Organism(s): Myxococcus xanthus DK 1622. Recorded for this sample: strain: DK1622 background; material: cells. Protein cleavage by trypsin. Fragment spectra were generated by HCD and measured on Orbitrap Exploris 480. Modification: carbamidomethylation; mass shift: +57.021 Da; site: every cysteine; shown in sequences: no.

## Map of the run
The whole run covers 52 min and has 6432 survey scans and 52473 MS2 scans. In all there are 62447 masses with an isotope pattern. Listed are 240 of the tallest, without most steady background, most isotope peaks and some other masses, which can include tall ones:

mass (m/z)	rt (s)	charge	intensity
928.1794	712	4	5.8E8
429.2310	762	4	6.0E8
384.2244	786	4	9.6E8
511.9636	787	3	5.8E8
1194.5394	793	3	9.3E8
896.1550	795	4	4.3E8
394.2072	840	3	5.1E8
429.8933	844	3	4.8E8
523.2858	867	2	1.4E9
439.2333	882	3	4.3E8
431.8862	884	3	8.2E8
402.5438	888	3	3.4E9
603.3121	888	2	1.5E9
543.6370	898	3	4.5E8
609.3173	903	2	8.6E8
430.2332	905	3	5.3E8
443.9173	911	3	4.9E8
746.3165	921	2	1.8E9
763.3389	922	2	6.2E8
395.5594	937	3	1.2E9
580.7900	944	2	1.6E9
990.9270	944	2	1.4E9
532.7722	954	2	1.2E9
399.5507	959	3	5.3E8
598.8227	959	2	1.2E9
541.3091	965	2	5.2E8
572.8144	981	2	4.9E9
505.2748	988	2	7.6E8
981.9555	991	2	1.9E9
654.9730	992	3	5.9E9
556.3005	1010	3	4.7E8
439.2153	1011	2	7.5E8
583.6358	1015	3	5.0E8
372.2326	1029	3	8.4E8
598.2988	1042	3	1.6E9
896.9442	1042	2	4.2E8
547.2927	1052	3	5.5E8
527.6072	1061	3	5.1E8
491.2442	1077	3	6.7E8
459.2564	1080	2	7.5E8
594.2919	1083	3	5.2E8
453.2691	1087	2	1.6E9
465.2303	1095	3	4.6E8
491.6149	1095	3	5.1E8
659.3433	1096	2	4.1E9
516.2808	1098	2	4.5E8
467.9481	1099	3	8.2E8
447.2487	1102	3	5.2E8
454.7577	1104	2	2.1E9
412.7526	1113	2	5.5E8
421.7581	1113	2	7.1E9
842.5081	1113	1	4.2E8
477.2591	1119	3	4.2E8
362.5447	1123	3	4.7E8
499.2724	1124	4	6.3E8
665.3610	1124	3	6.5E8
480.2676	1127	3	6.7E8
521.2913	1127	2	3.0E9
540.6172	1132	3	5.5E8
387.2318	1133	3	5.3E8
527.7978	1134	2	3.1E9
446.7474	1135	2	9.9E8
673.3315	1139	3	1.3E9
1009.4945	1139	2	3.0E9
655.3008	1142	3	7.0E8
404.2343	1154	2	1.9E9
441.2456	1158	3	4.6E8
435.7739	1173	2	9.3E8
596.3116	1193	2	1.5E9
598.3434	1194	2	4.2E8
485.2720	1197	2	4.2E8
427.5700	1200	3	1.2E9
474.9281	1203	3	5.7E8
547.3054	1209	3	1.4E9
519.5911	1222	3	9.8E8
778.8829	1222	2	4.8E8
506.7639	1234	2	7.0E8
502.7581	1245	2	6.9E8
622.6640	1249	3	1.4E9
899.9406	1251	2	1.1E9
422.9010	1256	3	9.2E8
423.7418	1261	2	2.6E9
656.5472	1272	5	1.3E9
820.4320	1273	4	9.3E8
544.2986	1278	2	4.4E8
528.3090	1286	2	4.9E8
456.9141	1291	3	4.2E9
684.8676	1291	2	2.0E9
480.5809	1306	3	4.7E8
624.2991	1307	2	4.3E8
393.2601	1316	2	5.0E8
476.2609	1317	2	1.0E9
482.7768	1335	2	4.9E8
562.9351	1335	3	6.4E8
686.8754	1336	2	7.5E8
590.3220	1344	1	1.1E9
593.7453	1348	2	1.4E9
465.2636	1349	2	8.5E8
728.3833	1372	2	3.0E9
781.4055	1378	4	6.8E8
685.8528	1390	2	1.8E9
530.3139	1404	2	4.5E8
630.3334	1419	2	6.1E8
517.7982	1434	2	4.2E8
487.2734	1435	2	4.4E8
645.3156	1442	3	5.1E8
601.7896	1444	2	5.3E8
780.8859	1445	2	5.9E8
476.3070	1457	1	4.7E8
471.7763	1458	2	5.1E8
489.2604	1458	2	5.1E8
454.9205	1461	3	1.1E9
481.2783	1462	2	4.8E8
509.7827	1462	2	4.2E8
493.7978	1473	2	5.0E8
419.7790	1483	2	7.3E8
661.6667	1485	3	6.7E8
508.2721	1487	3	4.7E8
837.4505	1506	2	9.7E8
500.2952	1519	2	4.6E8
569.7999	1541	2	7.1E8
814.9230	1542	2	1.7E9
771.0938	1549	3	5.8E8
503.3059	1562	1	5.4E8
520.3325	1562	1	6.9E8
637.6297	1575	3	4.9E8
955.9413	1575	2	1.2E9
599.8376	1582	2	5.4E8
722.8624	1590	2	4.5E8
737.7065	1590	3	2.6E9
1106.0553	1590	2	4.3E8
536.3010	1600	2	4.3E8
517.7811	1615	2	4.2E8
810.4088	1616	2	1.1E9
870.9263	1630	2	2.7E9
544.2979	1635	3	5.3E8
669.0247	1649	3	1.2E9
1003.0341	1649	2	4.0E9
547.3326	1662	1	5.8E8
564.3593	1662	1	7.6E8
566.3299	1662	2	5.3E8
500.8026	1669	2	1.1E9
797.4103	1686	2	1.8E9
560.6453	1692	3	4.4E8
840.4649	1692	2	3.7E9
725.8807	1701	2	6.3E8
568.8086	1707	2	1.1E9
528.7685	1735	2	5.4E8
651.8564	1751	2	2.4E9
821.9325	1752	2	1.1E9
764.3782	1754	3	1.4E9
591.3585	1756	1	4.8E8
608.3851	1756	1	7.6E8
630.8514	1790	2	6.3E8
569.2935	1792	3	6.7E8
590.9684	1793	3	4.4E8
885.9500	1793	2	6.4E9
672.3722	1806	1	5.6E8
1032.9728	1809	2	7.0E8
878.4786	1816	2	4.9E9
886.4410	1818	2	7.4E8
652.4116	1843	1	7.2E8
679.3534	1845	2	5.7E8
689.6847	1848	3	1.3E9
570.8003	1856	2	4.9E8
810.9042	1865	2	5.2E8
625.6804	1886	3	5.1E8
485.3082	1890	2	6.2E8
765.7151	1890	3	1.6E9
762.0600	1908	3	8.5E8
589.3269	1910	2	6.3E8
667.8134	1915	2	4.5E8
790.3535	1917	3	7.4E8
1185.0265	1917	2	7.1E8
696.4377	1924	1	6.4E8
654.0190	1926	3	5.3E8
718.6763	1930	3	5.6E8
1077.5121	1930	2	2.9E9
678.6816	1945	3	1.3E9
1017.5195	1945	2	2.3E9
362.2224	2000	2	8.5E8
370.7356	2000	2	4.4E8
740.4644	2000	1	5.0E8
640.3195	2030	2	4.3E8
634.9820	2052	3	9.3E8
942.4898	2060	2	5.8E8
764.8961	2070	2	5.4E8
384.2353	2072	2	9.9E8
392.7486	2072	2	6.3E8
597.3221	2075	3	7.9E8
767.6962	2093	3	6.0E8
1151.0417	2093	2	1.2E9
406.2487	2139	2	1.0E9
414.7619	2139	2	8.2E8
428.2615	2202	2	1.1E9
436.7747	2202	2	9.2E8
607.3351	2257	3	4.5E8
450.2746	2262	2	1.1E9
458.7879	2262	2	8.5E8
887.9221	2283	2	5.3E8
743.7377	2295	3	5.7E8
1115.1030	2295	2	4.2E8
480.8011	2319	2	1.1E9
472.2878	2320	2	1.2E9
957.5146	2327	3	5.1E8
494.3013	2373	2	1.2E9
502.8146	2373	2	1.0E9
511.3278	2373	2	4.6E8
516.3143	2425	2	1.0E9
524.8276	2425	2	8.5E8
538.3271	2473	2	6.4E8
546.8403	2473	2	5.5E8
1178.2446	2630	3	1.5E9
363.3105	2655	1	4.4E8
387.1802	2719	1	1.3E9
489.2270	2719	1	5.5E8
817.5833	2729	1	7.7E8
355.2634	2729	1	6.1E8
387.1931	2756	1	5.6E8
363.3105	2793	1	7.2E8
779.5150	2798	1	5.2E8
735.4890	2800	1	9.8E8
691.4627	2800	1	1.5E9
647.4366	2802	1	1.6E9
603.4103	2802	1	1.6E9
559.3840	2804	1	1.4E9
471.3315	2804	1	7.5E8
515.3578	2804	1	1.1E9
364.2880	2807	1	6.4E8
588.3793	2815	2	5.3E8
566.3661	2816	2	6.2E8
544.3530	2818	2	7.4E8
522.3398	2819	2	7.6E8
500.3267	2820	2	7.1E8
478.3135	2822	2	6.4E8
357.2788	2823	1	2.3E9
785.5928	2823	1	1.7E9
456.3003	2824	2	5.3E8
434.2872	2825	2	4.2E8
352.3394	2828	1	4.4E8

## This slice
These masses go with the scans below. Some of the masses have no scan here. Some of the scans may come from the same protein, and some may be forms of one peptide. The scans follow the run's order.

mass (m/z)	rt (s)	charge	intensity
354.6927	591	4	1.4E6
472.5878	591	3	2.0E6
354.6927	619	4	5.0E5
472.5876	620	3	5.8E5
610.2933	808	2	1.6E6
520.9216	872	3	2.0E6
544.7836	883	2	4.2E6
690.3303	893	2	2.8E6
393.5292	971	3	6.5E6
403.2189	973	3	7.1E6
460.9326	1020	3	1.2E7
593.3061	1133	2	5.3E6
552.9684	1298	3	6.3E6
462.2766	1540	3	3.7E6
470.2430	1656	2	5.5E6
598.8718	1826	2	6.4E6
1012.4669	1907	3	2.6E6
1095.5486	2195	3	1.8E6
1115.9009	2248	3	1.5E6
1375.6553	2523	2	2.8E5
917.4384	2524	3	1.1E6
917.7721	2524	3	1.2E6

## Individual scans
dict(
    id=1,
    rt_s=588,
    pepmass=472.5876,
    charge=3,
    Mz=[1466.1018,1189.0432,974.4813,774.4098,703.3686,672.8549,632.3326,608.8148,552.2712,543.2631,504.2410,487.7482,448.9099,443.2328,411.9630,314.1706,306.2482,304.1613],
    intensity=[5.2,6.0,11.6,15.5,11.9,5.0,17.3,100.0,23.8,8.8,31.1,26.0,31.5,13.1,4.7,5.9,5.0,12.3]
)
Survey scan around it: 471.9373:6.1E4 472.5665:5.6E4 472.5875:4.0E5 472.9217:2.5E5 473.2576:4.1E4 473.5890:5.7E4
Ion assignments:
y2 304.1613
y4 504.2410
y5 632.3326
y6 703.3686
y7 774.4098
y9 974.4813
y9 2+ 487.7482
y10 2+ 552.2712
y11 2+ 608.8148
y12 2+ 672.8549
y12 3+ 448.9099
y8-H2O 2+ 443.2328
y10-H2O 2+ 543.2631
internal LEA 314.1706
Call: AKLEAEAAKAEER
Posterior probability: 99%
Protein: Uncharacterized protein (MXAN_1142, Q1DD71)

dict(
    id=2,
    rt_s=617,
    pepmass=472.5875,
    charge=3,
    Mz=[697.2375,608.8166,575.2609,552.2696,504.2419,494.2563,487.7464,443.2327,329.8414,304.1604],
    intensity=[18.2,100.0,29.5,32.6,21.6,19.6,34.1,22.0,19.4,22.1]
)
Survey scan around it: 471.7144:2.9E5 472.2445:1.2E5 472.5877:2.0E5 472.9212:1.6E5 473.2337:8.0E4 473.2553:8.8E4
Same precursor as scan 1 and at about the same time. The peaks in common include that scan's y2, y4, y9 2+, y10 2+ and y11 2+.
Ion assignments:
y2 304.1604
y4 504.2419
y9 2+ 487.7464
y10 2+ 552.2696
y11 2+ 608.8166
y8-H2O 2+ 443.2327
Call: AKLEAEAAKAEER
Posterior probability: 90%
Protein: Uncharacterized protein (MXAN_1142, Q1DD71)

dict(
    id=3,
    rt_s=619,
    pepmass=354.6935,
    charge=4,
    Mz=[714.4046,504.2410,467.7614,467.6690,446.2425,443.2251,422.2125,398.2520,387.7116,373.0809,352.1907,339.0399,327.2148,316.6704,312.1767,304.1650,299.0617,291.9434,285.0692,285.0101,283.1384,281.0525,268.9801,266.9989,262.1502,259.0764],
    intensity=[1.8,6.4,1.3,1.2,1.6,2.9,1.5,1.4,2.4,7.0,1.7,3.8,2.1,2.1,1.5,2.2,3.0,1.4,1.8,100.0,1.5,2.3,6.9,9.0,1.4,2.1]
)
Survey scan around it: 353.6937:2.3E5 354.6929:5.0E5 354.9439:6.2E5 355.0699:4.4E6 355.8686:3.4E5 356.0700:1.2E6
Ion assignments:
y2 304.1650
y4 504.2410
y5 2+ 316.6704
y6 2+ 352.1907
y7 2+ 387.7116
y8-H2O 2+ 443.2251
Call: AKLEAEAAKAEER
Posterior probability: 90%
Protein: Uncharacterized protein (MXAN_1142, Q1DD71)

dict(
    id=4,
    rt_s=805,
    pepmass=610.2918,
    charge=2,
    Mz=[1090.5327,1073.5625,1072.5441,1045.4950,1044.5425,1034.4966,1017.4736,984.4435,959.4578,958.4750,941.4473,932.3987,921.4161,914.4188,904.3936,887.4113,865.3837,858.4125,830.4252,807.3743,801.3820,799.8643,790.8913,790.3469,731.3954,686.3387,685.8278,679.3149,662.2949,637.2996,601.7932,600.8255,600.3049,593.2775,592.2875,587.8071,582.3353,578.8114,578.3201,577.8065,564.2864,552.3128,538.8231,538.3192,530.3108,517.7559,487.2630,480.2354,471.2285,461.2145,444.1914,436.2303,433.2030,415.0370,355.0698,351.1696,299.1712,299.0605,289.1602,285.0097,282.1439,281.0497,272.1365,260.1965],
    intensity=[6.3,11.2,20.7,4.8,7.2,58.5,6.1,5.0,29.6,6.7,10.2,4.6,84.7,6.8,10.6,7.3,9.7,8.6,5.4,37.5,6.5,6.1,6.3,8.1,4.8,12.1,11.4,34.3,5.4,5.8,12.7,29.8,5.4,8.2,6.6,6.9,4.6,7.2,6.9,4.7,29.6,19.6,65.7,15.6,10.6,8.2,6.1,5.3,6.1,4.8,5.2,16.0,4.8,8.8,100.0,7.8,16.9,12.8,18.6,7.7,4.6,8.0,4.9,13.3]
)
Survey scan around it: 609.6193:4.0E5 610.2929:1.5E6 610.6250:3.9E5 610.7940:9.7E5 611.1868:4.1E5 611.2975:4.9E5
Ion assignments:
y2 289.1602
y3 436.2303
y4 564.2864
y5 679.3149
y6 807.3743
y7 921.4161
y7 2+ 461.2145
y8 1034.4966
y8 2+ 517.7559
b3 299.1712
y2-NH3 272.1365
y5-NH3 662.2949
y6-NH3 790.3469
y7-NH3 904.3936
y8-NH3 1017.4736
b3-NH3 282.1439
Call: GQLNQDQFNR
Posterior probability: 99%
Protein: Chaperone protein DnaK (MXAN_2747, Q1D8Q9)

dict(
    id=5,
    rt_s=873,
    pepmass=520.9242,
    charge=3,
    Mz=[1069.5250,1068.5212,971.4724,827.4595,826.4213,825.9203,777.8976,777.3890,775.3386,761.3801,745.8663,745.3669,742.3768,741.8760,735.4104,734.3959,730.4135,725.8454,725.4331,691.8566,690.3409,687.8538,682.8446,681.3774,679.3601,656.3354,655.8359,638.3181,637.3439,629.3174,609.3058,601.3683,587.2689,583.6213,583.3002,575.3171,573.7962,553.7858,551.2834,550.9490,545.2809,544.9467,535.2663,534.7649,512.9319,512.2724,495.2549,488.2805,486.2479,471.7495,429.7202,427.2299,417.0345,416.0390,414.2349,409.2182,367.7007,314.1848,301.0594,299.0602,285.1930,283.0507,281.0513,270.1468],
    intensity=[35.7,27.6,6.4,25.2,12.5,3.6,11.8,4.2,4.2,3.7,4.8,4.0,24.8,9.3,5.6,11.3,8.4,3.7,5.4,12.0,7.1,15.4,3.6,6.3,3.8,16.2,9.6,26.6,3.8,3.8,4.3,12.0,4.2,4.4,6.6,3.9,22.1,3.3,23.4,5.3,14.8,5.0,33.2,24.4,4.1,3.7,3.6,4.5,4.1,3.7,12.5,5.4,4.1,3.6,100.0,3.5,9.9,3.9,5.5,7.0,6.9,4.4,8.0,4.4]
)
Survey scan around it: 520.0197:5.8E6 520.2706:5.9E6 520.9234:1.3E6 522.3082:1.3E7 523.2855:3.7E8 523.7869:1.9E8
Ion assignments:
y10 2+ 573.7962
y11 2+ 638.3181
y12 2+ 687.8538
y13 2+ 745.3669
b8 2+ 429.7202
y11-H2O 2+ 629.3174
y13 2+ M+1 745.8663
Call: ADVESSLRAEQEAR
Posterior probability: 90%
Protein: Uncharacterized protein (MXAN_1142, Q1DD71)
Another precursor seems to contribute: AGALNPATAGGKPPVNDHYAR, charge 4, m/z 520.02; its peaks: y3 409.2182, b5 427.2299, y8 971.4724, y9 1068.5212

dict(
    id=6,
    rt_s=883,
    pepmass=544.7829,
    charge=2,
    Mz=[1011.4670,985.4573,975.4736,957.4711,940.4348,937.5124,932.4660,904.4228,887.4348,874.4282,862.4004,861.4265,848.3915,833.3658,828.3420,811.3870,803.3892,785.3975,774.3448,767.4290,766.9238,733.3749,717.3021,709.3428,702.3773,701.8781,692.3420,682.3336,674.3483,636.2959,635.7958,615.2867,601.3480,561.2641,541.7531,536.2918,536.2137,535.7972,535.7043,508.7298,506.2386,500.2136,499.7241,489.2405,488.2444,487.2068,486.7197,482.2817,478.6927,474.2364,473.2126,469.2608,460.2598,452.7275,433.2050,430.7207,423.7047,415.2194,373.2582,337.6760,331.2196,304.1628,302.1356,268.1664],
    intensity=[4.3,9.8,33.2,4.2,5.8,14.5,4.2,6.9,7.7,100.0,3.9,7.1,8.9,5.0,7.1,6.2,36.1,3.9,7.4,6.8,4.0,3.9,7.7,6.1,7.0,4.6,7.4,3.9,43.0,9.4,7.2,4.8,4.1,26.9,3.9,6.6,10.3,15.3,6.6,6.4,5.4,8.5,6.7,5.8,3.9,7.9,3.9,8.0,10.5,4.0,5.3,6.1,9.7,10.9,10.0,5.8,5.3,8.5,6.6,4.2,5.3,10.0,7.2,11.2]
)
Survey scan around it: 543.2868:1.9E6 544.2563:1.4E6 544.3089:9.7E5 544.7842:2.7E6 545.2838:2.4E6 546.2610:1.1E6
Ion assignments:
y2 304.1628
y3 433.2050
y4 561.2641
y5 674.3483
y5 2+ 337.6760
y6 803.3892
y7 874.4282
y8 975.4736
y8 2+ 488.2444
b4 415.2194
b7 785.3975
y8-H2O 957.4711
b3-H2O 268.1664
internal TAE 302.1356
Call: LTAELQEER
Posterior probability: 99%
Protein: Uncharacterized protein (MXAN_1142, Q1DD71)

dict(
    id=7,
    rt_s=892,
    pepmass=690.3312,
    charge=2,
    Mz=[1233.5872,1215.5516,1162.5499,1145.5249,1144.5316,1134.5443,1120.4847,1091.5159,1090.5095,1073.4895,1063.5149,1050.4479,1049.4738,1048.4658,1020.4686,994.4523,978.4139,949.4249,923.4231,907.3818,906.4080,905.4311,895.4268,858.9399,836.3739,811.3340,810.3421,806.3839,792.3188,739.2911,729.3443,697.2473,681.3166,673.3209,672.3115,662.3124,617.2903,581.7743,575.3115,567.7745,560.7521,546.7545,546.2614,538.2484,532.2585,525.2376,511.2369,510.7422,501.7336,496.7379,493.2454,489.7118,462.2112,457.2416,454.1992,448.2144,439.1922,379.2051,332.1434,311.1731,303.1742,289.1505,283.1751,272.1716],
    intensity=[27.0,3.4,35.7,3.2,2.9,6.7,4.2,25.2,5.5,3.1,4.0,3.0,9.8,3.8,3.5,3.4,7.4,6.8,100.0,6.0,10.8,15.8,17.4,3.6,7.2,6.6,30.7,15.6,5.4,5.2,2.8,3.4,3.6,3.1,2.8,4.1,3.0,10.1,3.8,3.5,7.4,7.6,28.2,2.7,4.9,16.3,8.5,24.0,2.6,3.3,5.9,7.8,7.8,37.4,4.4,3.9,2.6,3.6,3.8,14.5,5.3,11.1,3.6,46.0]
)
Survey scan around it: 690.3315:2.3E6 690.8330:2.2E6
Ion assignments:
y3 289.1505
y5 457.2416
b4 379.2051
b5 493.2454
b8 810.3421
b9 923.4231
b9 2+ 462.2112
b10 1020.4686
b10 2+ 510.7422
b11 1091.5159
b11 2+ 546.2614
b12 1162.5499
b12 2+ 581.7743
b13 1233.5872
b13 2+ 617.2903
y11-H2O 1120.4847
y11-H2O 2+ 560.7521
b8-H2O 792.3188
b9-NH3 906.4080
b10-H2O 2+ 501.7336
b11-H2O 1073.4895
b12-H2O 1144.5316
b12-NH3 1145.5249
a9 895.4268
a11 1063.5149
p-H2O 2+ 681.3166
internal PAAA 311.1731
Call: LAGHNSDDLPAAAQ
Posterior probability: 99%
Protein: Chaperone protein DnaK (MXAN_2747, Q1D8Q9)

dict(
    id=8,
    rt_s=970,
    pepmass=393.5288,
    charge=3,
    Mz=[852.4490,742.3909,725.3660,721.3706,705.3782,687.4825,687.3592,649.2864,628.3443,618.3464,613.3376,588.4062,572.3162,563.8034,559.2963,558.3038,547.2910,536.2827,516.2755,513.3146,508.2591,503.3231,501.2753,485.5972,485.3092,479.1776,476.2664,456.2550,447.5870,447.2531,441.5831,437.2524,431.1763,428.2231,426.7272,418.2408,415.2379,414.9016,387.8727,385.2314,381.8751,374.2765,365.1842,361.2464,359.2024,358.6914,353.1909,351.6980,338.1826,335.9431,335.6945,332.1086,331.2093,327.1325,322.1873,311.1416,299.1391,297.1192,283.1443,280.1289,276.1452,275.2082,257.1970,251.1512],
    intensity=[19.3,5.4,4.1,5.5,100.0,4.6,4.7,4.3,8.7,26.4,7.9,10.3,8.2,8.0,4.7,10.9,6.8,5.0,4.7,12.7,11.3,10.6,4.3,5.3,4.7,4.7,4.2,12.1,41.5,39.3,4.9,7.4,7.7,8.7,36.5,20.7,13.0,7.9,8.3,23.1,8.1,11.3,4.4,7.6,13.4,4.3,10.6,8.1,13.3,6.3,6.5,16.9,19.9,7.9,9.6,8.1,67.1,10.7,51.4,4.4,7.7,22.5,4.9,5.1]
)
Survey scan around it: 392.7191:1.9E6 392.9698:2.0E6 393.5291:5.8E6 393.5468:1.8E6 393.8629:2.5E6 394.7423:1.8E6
Ion assignments:
y2 275.2082
y3 374.2765
y4 503.3231
y5 618.3464
y6 705.3782
y6 2+ 353.1909
y7 852.4490
y7 2+ 426.7272
y8 2+ 508.2591
b2 327.1325
y2-H2O 257.1970
y4-H2O 485.3092
a2 299.1391
internal SDE 332.1086
internal SDEV 431.1763
internal FSDE 479.1776
Call: YYFSDEVKK
Posterior probability: 99%
Protein: Chaperone protein DnaK (MXAN_2747, Q1D8Q9)

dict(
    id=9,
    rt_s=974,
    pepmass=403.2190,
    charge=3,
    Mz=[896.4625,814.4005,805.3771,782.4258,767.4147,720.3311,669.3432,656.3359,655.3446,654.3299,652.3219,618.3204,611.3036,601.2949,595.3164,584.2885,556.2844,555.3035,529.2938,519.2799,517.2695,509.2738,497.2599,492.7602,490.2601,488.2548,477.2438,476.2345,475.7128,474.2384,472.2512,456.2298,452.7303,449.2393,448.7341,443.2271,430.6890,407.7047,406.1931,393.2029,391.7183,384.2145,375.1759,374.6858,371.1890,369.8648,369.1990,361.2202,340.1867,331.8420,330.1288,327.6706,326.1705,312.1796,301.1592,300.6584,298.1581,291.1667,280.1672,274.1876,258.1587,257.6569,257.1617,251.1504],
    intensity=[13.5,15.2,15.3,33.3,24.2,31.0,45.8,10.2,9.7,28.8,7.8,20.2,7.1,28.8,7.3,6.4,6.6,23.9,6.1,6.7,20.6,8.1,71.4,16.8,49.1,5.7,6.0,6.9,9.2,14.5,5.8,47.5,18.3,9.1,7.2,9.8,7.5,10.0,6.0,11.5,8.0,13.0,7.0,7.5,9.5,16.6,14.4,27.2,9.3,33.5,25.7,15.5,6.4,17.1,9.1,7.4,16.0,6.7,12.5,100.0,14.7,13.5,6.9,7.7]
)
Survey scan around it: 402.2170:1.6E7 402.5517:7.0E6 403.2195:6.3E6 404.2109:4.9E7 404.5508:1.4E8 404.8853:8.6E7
Ion assignments:
y2 274.1876
y4 517.2695
y5 654.3299
y5 2+ 327.6706
y6 767.4147
y6 2+ 384.2145
y7 896.4625
y7 2+ 448.7341
y8 2+ 497.2599
y8 3+ 331.8420
y2-NH3 257.1617
y8-H2O 2+ 488.2548
internal LPE 340.1867
internal PELH 477.2438
internal PELHQD 720.3311
Call: TLPELHQDVR
Posterior probability: 99%
Protein: JmjC domain-containing protein (MXAN_3626, Q1D6B0)
Another precursor seems to contribute: VDDVLNVSGHR, charge 3, m/z 404.21; its peaks: y2 312.1796, b3 330.1288, y3 369.1990, y4 456.2298, y5 555.3035, y6 669.3432, y7 782.4258

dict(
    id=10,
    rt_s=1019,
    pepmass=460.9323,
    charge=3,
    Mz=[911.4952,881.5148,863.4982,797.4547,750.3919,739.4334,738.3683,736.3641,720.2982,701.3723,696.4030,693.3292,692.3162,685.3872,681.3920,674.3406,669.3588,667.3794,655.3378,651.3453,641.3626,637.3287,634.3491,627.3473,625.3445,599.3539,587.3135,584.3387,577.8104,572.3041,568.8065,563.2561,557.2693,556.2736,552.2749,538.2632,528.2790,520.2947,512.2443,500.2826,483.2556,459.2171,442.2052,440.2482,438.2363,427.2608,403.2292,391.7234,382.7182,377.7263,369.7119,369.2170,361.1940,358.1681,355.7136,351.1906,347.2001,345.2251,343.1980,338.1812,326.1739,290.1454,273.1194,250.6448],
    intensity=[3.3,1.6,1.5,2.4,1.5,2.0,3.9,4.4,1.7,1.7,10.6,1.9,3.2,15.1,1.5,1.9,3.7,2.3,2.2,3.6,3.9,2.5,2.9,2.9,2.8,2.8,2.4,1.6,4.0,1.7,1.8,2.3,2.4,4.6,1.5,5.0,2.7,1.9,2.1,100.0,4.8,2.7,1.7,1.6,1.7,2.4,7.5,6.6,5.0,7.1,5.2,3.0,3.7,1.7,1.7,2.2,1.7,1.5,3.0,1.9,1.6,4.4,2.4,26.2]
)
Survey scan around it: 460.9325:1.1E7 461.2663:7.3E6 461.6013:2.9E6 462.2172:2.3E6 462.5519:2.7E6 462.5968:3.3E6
Ion assignments:
y2 290.1454
y3 403.2292
y4 500.2826
y4 2+ 250.6448
y5 599.3539
y6 696.4030
y7 797.4547
y8 911.4952
y9 2+ 520.2947
y9 3+ 347.2001
y10 2+ 577.8104
y11 2+ 634.3491
b5 584.3387
b6 685.3872
b6 2+ 343.1980
b7 2+ 391.7234
b8 881.5148
y2-NH3 273.1194
y4-NH3 483.2556
y10-H2O 2+ 568.8065
y11-H2O 2+ 625.3445
b6-H2O 667.3794
b7-H2O 2+ 382.7182
b8-H2O 863.4982
internal DKNT 459.2171
Call: IIDKNTPVPIDR
Posterior probability: 99%
Protein: Chaperone protein DnaK (MXAN_2747, Q1D8Q9)

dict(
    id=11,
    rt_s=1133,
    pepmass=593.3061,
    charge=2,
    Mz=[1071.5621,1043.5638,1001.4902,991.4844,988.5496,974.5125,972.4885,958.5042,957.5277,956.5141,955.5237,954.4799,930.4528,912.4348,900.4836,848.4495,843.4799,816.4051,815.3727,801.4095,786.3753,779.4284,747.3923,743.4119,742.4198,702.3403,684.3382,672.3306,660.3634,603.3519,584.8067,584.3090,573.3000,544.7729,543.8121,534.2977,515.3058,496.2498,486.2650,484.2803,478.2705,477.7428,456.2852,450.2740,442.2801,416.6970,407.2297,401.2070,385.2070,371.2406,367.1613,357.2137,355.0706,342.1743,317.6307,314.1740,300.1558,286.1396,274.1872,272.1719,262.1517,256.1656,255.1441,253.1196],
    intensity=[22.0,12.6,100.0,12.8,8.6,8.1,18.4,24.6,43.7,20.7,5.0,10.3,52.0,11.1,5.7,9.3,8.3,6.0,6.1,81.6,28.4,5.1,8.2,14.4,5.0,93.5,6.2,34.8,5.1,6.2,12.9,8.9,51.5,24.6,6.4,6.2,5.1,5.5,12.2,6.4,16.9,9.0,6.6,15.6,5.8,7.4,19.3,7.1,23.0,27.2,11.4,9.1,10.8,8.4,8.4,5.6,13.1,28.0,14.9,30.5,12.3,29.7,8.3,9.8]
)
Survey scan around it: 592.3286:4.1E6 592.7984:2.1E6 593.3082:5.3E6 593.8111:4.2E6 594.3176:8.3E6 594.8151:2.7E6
Ion assignments:
y2 272.1719
y3 371.2406
y4 486.2650
y5 573.3000
y6 702.3403
y7 801.4095
y7 2+ 401.2070
y8 930.4528
y9 1001.4902
b3 256.1656
b4 385.2070
b5 484.2803
b8 815.3727
y2-NH3 255.1441
y6-H2O 684.3382
y8-H2O 912.4348
a4 357.2137
a5 456.2852
p-H2O 2+ 584.3090
internal AEV 300.1558
internal LAE 314.1740
p-H2O 2+ M+1 584.8067
Call: ALAEVESDVPR
Posterior probability: 90%
Protein: Uncharacterized protein (MXAN_1142, Q1DD71)

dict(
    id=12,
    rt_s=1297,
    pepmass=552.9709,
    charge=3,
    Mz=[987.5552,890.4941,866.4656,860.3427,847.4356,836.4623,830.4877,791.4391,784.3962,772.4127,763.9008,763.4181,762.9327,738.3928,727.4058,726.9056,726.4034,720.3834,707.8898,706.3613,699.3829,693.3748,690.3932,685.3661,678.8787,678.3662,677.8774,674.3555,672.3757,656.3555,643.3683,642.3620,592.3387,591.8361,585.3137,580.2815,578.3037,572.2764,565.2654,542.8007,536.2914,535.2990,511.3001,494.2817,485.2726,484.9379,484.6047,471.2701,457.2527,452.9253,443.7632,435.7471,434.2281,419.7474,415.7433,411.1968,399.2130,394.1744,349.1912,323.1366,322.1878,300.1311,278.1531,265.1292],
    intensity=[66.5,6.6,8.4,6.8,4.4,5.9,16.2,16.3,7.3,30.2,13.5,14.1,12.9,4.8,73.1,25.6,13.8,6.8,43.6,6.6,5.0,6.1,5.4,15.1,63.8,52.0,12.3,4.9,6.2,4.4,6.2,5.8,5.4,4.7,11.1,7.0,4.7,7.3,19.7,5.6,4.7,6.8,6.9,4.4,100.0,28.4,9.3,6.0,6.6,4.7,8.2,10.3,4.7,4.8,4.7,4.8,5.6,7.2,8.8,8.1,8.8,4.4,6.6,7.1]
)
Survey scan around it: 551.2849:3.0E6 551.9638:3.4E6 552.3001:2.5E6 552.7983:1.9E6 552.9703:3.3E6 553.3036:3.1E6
Ion assignments:
y2 278.1531
y3 349.1912
y5 565.2654
y7 791.4391
y8 890.4941
y9 987.5552
y9 2+ 494.2817
y12 2+ 672.3757
y13 2+ 707.8898
y14 2+ 772.4127
b8 866.4656
y9-H2O 2+ 485.2726
y13-NH3 2+ 699.3829
y14-NH3 2+ 763.9008
internal ANN 300.1311
Call: IEANNKPVILTDAMK
Posterior probability: 99%
Protein: JmjC domain-containing protein (MXAN_3626, Q1D6B0)

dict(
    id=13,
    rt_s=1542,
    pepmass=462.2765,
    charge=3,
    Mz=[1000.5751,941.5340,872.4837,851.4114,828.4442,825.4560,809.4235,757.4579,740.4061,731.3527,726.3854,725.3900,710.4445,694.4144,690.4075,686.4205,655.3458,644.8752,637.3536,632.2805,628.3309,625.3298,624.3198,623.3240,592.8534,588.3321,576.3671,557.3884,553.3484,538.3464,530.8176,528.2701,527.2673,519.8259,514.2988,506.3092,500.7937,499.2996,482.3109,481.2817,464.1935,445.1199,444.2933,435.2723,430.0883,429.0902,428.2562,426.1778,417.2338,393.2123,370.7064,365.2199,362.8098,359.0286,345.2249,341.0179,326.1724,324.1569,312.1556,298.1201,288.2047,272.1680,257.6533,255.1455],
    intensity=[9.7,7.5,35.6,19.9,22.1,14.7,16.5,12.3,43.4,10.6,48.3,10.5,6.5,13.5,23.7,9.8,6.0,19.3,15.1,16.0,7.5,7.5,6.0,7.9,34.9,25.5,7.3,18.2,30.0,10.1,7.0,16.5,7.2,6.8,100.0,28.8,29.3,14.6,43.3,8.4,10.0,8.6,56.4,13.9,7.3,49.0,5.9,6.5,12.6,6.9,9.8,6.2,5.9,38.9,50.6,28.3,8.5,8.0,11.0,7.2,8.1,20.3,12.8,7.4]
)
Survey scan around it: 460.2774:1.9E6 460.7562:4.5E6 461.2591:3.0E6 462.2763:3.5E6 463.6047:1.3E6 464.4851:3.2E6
Ion assignments:
y2 288.2047
y3 345.2249
y4 444.2933
y6 686.4205
y7 757.4579
y8 872.4837
y9 1000.5751
y9 2+ 500.7937
y11 2+ 592.8534
b8 828.4442
b9 941.5340
Call: SLALKDAEIVGLR
Posterior probability: 99%
Protein: Uncharacterized protein (MXAN_1142, Q1DD71)

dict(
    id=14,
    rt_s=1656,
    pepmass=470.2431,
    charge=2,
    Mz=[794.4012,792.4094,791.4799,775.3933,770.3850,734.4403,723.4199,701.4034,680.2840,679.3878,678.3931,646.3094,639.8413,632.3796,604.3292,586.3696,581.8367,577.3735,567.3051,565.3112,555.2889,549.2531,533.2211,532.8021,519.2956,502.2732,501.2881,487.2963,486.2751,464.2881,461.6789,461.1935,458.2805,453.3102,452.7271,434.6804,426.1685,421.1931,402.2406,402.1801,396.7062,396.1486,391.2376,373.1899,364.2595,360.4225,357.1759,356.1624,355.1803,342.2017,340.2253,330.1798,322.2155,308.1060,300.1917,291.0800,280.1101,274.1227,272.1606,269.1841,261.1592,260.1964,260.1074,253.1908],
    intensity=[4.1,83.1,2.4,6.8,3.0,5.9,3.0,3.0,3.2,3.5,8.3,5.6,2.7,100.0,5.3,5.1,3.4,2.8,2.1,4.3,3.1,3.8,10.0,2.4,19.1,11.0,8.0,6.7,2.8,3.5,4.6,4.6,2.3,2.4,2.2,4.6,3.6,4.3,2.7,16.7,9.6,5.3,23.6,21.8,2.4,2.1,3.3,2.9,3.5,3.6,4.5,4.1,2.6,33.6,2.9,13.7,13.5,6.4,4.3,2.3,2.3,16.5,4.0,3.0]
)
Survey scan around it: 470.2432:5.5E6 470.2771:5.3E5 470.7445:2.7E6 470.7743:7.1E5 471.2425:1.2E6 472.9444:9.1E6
Ion assignments:
y2 260.1964
y3 391.2376
y4 519.2956
y5 632.3796
y6 792.4094
y6 2+ 396.7062
b2 308.1060
b3 421.1931
b4 549.2531
b5 680.2840
y4-H2O 501.2881
y4-NH3 502.2732
a2 280.1101
internal QM 260.1074
internal CL 274.1227
internal LQM 373.1899
internal CLQ 402.1801
internal LQML 486.2751
internal CLQM 533.2211
Call: FCLQMLK
Posterior probability: 99%
Protein: Chaperone protein DnaK (MXAN_2747, Q1D8Q9)

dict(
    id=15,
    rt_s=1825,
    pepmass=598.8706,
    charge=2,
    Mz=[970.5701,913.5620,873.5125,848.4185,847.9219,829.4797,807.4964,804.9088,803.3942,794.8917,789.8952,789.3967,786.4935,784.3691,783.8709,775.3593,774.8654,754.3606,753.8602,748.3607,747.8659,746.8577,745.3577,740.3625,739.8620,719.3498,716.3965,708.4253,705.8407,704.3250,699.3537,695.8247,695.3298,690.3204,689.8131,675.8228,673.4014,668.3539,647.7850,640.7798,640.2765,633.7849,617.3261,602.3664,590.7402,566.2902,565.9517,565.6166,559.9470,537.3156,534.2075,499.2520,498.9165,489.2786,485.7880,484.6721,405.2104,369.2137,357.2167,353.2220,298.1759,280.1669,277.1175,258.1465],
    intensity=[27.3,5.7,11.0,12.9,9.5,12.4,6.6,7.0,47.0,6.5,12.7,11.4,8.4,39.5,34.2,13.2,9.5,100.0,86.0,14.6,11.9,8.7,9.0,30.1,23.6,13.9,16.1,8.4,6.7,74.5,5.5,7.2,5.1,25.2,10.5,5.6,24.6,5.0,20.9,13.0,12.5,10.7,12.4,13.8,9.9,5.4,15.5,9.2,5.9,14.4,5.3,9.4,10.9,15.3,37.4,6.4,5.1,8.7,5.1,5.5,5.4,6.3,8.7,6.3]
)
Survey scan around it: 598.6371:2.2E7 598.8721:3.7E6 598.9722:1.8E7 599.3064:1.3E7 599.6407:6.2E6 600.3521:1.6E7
Ion assignments:
y5 489.2786
y6 602.3664
y7 673.4014
y9 873.5125
y10 970.5701
y10 2+ 485.7880
Call: LIPSIALSAVGR
Posterior probability: 90%
Protein: JmjC domain-containing protein (MXAN_3626, Q1D6B0)

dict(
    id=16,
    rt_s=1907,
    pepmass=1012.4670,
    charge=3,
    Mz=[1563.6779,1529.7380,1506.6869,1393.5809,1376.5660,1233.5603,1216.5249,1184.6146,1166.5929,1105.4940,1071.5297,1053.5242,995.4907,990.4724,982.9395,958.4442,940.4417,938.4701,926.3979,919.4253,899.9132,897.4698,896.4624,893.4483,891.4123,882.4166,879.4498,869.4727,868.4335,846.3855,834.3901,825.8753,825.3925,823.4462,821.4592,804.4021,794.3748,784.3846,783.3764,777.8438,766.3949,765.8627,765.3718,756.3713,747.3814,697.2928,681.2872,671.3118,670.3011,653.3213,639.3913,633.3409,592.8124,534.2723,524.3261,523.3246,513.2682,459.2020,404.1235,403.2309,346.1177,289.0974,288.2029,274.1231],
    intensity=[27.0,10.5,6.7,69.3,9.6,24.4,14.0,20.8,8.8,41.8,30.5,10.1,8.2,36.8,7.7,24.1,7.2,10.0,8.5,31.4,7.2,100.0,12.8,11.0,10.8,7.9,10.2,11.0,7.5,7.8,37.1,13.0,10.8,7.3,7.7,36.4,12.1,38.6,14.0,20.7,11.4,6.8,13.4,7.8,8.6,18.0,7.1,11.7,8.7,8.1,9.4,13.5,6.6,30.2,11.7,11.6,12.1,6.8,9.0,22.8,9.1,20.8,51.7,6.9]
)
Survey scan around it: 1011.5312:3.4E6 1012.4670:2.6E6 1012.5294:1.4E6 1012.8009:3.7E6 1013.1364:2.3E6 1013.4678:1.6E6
Ion assignments:
y2 288.2029
y3 403.2309
y4 534.2723
y5 633.3409
y6 747.3814
y7 804.4021
y8 919.4253
y9 990.4724
y10 1105.4940
y11 1233.5603
y12 1393.5809
y12 2+ 697.2928
y13 1506.6869
y14 1563.6779
y15 2+ 846.3855
y16 2+ 926.3979
y17 2+ 982.9395
b5 513.2682
b10 958.4442
b11 1071.5297
b12 1184.6146
b15 1529.7380
y11-NH3 1216.5249
y12-NH3 1376.5660
b7-H2O 653.3213
b10-H2O 940.4417
b11-H2O 1053.5242
b12-H2O 1166.5929
internal LC 274.1231
internal CQ 289.0974
internal CQG 346.1177
internal CQD 404.1235
internal LCQG 459.2020
Call: IDVGQTGSAEILCQGICQDADGNVMDLR
Posterior probability: 99%
Protein: Chaperone protein DnaK (MXAN_2747, Q1D8Q9)

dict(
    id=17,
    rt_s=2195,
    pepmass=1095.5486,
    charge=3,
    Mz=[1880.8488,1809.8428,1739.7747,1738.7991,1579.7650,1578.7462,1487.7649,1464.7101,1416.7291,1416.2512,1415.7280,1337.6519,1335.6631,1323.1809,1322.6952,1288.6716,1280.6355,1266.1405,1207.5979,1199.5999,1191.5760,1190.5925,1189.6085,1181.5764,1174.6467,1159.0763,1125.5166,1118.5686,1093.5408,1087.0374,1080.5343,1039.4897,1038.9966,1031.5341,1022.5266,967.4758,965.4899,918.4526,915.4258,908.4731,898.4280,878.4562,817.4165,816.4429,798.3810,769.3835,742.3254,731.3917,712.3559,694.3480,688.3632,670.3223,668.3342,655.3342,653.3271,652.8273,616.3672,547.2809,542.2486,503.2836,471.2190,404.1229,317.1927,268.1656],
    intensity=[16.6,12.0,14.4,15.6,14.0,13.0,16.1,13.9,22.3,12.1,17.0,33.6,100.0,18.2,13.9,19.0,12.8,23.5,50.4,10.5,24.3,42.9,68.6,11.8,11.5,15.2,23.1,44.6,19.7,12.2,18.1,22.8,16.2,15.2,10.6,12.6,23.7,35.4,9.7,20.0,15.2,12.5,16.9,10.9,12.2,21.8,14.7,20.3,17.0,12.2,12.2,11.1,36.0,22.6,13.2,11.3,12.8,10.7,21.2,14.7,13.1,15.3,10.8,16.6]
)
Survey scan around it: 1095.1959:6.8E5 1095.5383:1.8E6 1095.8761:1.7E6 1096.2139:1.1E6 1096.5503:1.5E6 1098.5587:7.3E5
Ion assignments:
y3 317.1927
y6 688.3632
y7 817.4165
y8 918.4526
y9 1031.5341
y10 1118.5686
y11 1189.6085
y12 1288.6716
y13 1416.7291
y14 1487.7649
y19 2+ 965.4899
b5 471.2190
b6 542.2486
b7 670.3223
b8 769.3835
b9 898.4280
b12 1199.5999
b11-H2O 1080.5343
b12-H2O 1181.5764
b13-H2O 1280.6355
b14-H2O 1337.6519
b17-H2O 1579.7650
Call: AAQAEAQVESLTVGQGGAEAQVASLTEELEAAR
Posterior probability: 99%
Protein: Uncharacterized protein (MXAN_1142, Q1DD71)
Another precursor seems to contribute: SPIDELGPVNANPVAACNEPLCSFDLDQLK, charge 3, m/z 1095.19; its peaks: y4 503.2836, y5 616.3672, b6 655.3342, b7 712.3559, y6 731.3917, y7 878.4562, b9 908.4731, y9 1125.5166, b12 1207.5979, y11 1335.6631, y12 1464.7101, y13 1578.7462, y16 1880.8488

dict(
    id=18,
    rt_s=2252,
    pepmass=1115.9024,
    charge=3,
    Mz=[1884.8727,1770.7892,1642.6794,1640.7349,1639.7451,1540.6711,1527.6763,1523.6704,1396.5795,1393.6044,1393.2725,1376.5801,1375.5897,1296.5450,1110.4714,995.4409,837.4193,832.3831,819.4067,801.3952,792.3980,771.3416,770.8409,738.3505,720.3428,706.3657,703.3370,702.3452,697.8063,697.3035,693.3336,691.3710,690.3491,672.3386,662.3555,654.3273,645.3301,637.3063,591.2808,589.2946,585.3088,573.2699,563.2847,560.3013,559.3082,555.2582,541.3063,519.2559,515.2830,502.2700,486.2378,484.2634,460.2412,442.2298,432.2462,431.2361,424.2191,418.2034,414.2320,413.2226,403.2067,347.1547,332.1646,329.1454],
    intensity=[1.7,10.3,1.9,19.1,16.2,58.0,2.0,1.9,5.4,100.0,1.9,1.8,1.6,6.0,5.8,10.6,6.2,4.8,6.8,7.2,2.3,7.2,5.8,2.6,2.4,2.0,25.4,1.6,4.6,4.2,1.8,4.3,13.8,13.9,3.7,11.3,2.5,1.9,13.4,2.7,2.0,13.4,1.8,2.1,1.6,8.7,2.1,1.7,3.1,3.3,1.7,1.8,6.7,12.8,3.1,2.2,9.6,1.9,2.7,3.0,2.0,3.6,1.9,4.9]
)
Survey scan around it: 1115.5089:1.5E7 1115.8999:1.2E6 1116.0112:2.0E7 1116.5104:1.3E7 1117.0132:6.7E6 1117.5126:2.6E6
Ion assignments:
y5 589.2946
y8-H2O 2+ 442.2298
Call: VAELAAEKSEAQGALEAVQEQYQQAIADVER via the M+1 peak
Posterior probability: 55%
Alternative assignments: VGEFFASDPLSLRLHYDLHTAIRGSHHNR (15%)
The evidence is split between these peptides.
Protein: Uncharacterized protein (MXAN_1142, Q1DD71), if the peptide is right

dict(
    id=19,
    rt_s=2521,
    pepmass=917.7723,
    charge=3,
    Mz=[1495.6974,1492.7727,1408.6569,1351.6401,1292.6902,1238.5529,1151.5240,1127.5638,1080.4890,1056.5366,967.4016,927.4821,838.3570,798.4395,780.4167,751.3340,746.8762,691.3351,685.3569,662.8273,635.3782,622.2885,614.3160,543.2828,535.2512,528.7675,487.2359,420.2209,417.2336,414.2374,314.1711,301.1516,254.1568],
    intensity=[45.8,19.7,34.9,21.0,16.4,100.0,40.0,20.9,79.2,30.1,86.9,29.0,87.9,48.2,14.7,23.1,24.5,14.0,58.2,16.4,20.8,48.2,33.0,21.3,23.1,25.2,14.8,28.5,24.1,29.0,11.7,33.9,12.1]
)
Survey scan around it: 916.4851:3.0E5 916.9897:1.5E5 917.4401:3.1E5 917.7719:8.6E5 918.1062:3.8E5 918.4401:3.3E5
Ion assignments:
y3 420.2209
y4 535.2512
y5 622.2885
y6 751.3340
y7 838.3570
y8 967.4016
y9 1080.4890
y10 1151.5240
y11 1238.5529
y12 1351.6401
y13 1408.6569
y14 1495.6974
b3 301.1516
b4 414.2374
b5 543.2828
b6 614.3160
b7 685.3569
b8 798.4395
b9 927.4821
b10 1056.5366
b11 1127.5638
b8-H2O 780.4167
internal LEA 314.1711
Call: TAQLEAALEEAQSGLSALESESDWSK via the M+1 peak
Posterior probability: 99%
Protein: Uncharacterized protein (MXAN_1142, Q1DD71)

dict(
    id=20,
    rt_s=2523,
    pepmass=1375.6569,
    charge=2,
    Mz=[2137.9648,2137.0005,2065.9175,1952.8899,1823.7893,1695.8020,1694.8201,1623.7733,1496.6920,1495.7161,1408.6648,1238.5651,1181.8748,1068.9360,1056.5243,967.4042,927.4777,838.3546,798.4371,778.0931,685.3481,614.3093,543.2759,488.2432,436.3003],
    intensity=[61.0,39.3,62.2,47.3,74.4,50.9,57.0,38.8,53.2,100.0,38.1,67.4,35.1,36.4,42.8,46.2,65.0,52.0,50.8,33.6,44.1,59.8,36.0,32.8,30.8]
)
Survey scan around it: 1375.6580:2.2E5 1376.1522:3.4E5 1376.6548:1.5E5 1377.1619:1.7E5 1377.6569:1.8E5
Ion assignments:
y7 838.3546
y8 967.4042
y11 1238.5651
y13 1408.6648
y14 1495.7161
y15 1623.7733
y16 1694.8201
y18 1952.8899
y19 2065.9175
y20 2137.0005
b5 543.2759
b6 614.3093
b7 685.3481
b8 798.4371
b9 927.4777
b10 1056.5243
Call: TAQLEAALEEAQSGLSALESESDWSK
Posterior probability: 90%
Protein: Uncharacterized protein (MXAN_1142, Q1DD71)

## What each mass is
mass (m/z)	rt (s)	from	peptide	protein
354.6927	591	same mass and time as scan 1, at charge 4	AKLEAEAAKAEER	Uncharacterized protein (Q1DD71)
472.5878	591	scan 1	AKLEAEAAKAEER	Uncharacterized protein (Q1DD71)
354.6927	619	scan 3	AKLEAEAAKAEER	Uncharacterized protein (Q1DD71)
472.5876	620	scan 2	AKLEAEAAKAEER	Uncharacterized protein (Q1DD71)
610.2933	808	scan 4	GQLNQDQFNR	Chaperone protein DnaK (Q1D8Q9)
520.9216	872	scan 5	ADVESSLRAEQEAR	Uncharacterized protein (Q1DD71)
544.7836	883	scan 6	LTAELQEER	Uncharacterized protein (Q1DD71)
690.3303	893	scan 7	LAGHNSDDLPAAAQ	Chaperone protein DnaK (Q1D8Q9)
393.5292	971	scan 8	YYFSDEVKK	Chaperone protein DnaK (Q1D8Q9)
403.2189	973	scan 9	TLPELHQDVR	JmjC domain-containing protein (Q1D6B0)
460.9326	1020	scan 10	IIDKNTPVPIDR	Chaperone protein DnaK (Q1D8Q9)
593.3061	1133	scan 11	ALAEVESDVPR	Uncharacterized protein (Q1DD71)
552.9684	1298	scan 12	IEANNKPVILTDAMK	JmjC domain-containing protein (Q1D6B0)
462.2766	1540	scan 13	SLALKDAEIVGLR	Uncharacterized protein (Q1DD71)
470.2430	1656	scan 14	FCLQMLK	Chaperone protein DnaK (Q1D8Q9)
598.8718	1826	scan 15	LIPSIALSAVGR	JmjC domain-containing protein (Q1D6B0)
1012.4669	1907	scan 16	IDVGQTGSAEILCQGICQDADGNVMDLR	Chaperone protein DnaK (Q1D8Q9)
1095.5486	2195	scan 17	AAQAEAQVESLTVGQGGAEAQVASLTEELEAAR	Uncharacterized protein (Q1DD71)
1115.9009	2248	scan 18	VAELAAEKSEAQGALEAVQEQYQQAIADVER via the M+1 peak (uncertain)	Uncharacterized protein (Q1DD71), if the peptide is right
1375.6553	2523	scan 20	TAQLEAALEEAQSGLSALESESDWSK	Uncharacterized protein (Q1DD71)
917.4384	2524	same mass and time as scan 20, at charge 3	TAQLEAALEEAQSGLSALESESDWSK	Uncharacterized protein (Q1DD71)
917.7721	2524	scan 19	TAQLEAALEEAQSGLSALESESDWSK via the M+1 peak	Uncharacterized protein (Q1DD71)

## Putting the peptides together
- Scans 1, 2, 3, 5, 6, 11, 13, 17, 19 and 20: 7 peptides of Uncharacterized protein (MXAN_1142, Q1DD71). These scans cover residues 208-227, 300-325, 369-381, 413-425, 577-609 and 668-681 of its 751 residues. Scan 18 may belong here too.
- Scans 4, 7, 8, 10, 14 and 16: 6 peptides of Chaperone protein DnaK (MXAN_2747, Q1D8Q9). These scans cover residues 78-86, 254-260, 268-305, 409-420 and 522-535 of its 535 residues.
- Scans 9, 12 and 15: 3 peptides of JmjC domain-containing protein (MXAN_3626, Q1D6B0). These scans cover residues 30-44, 118-127 and 263-274 of its 288 residues.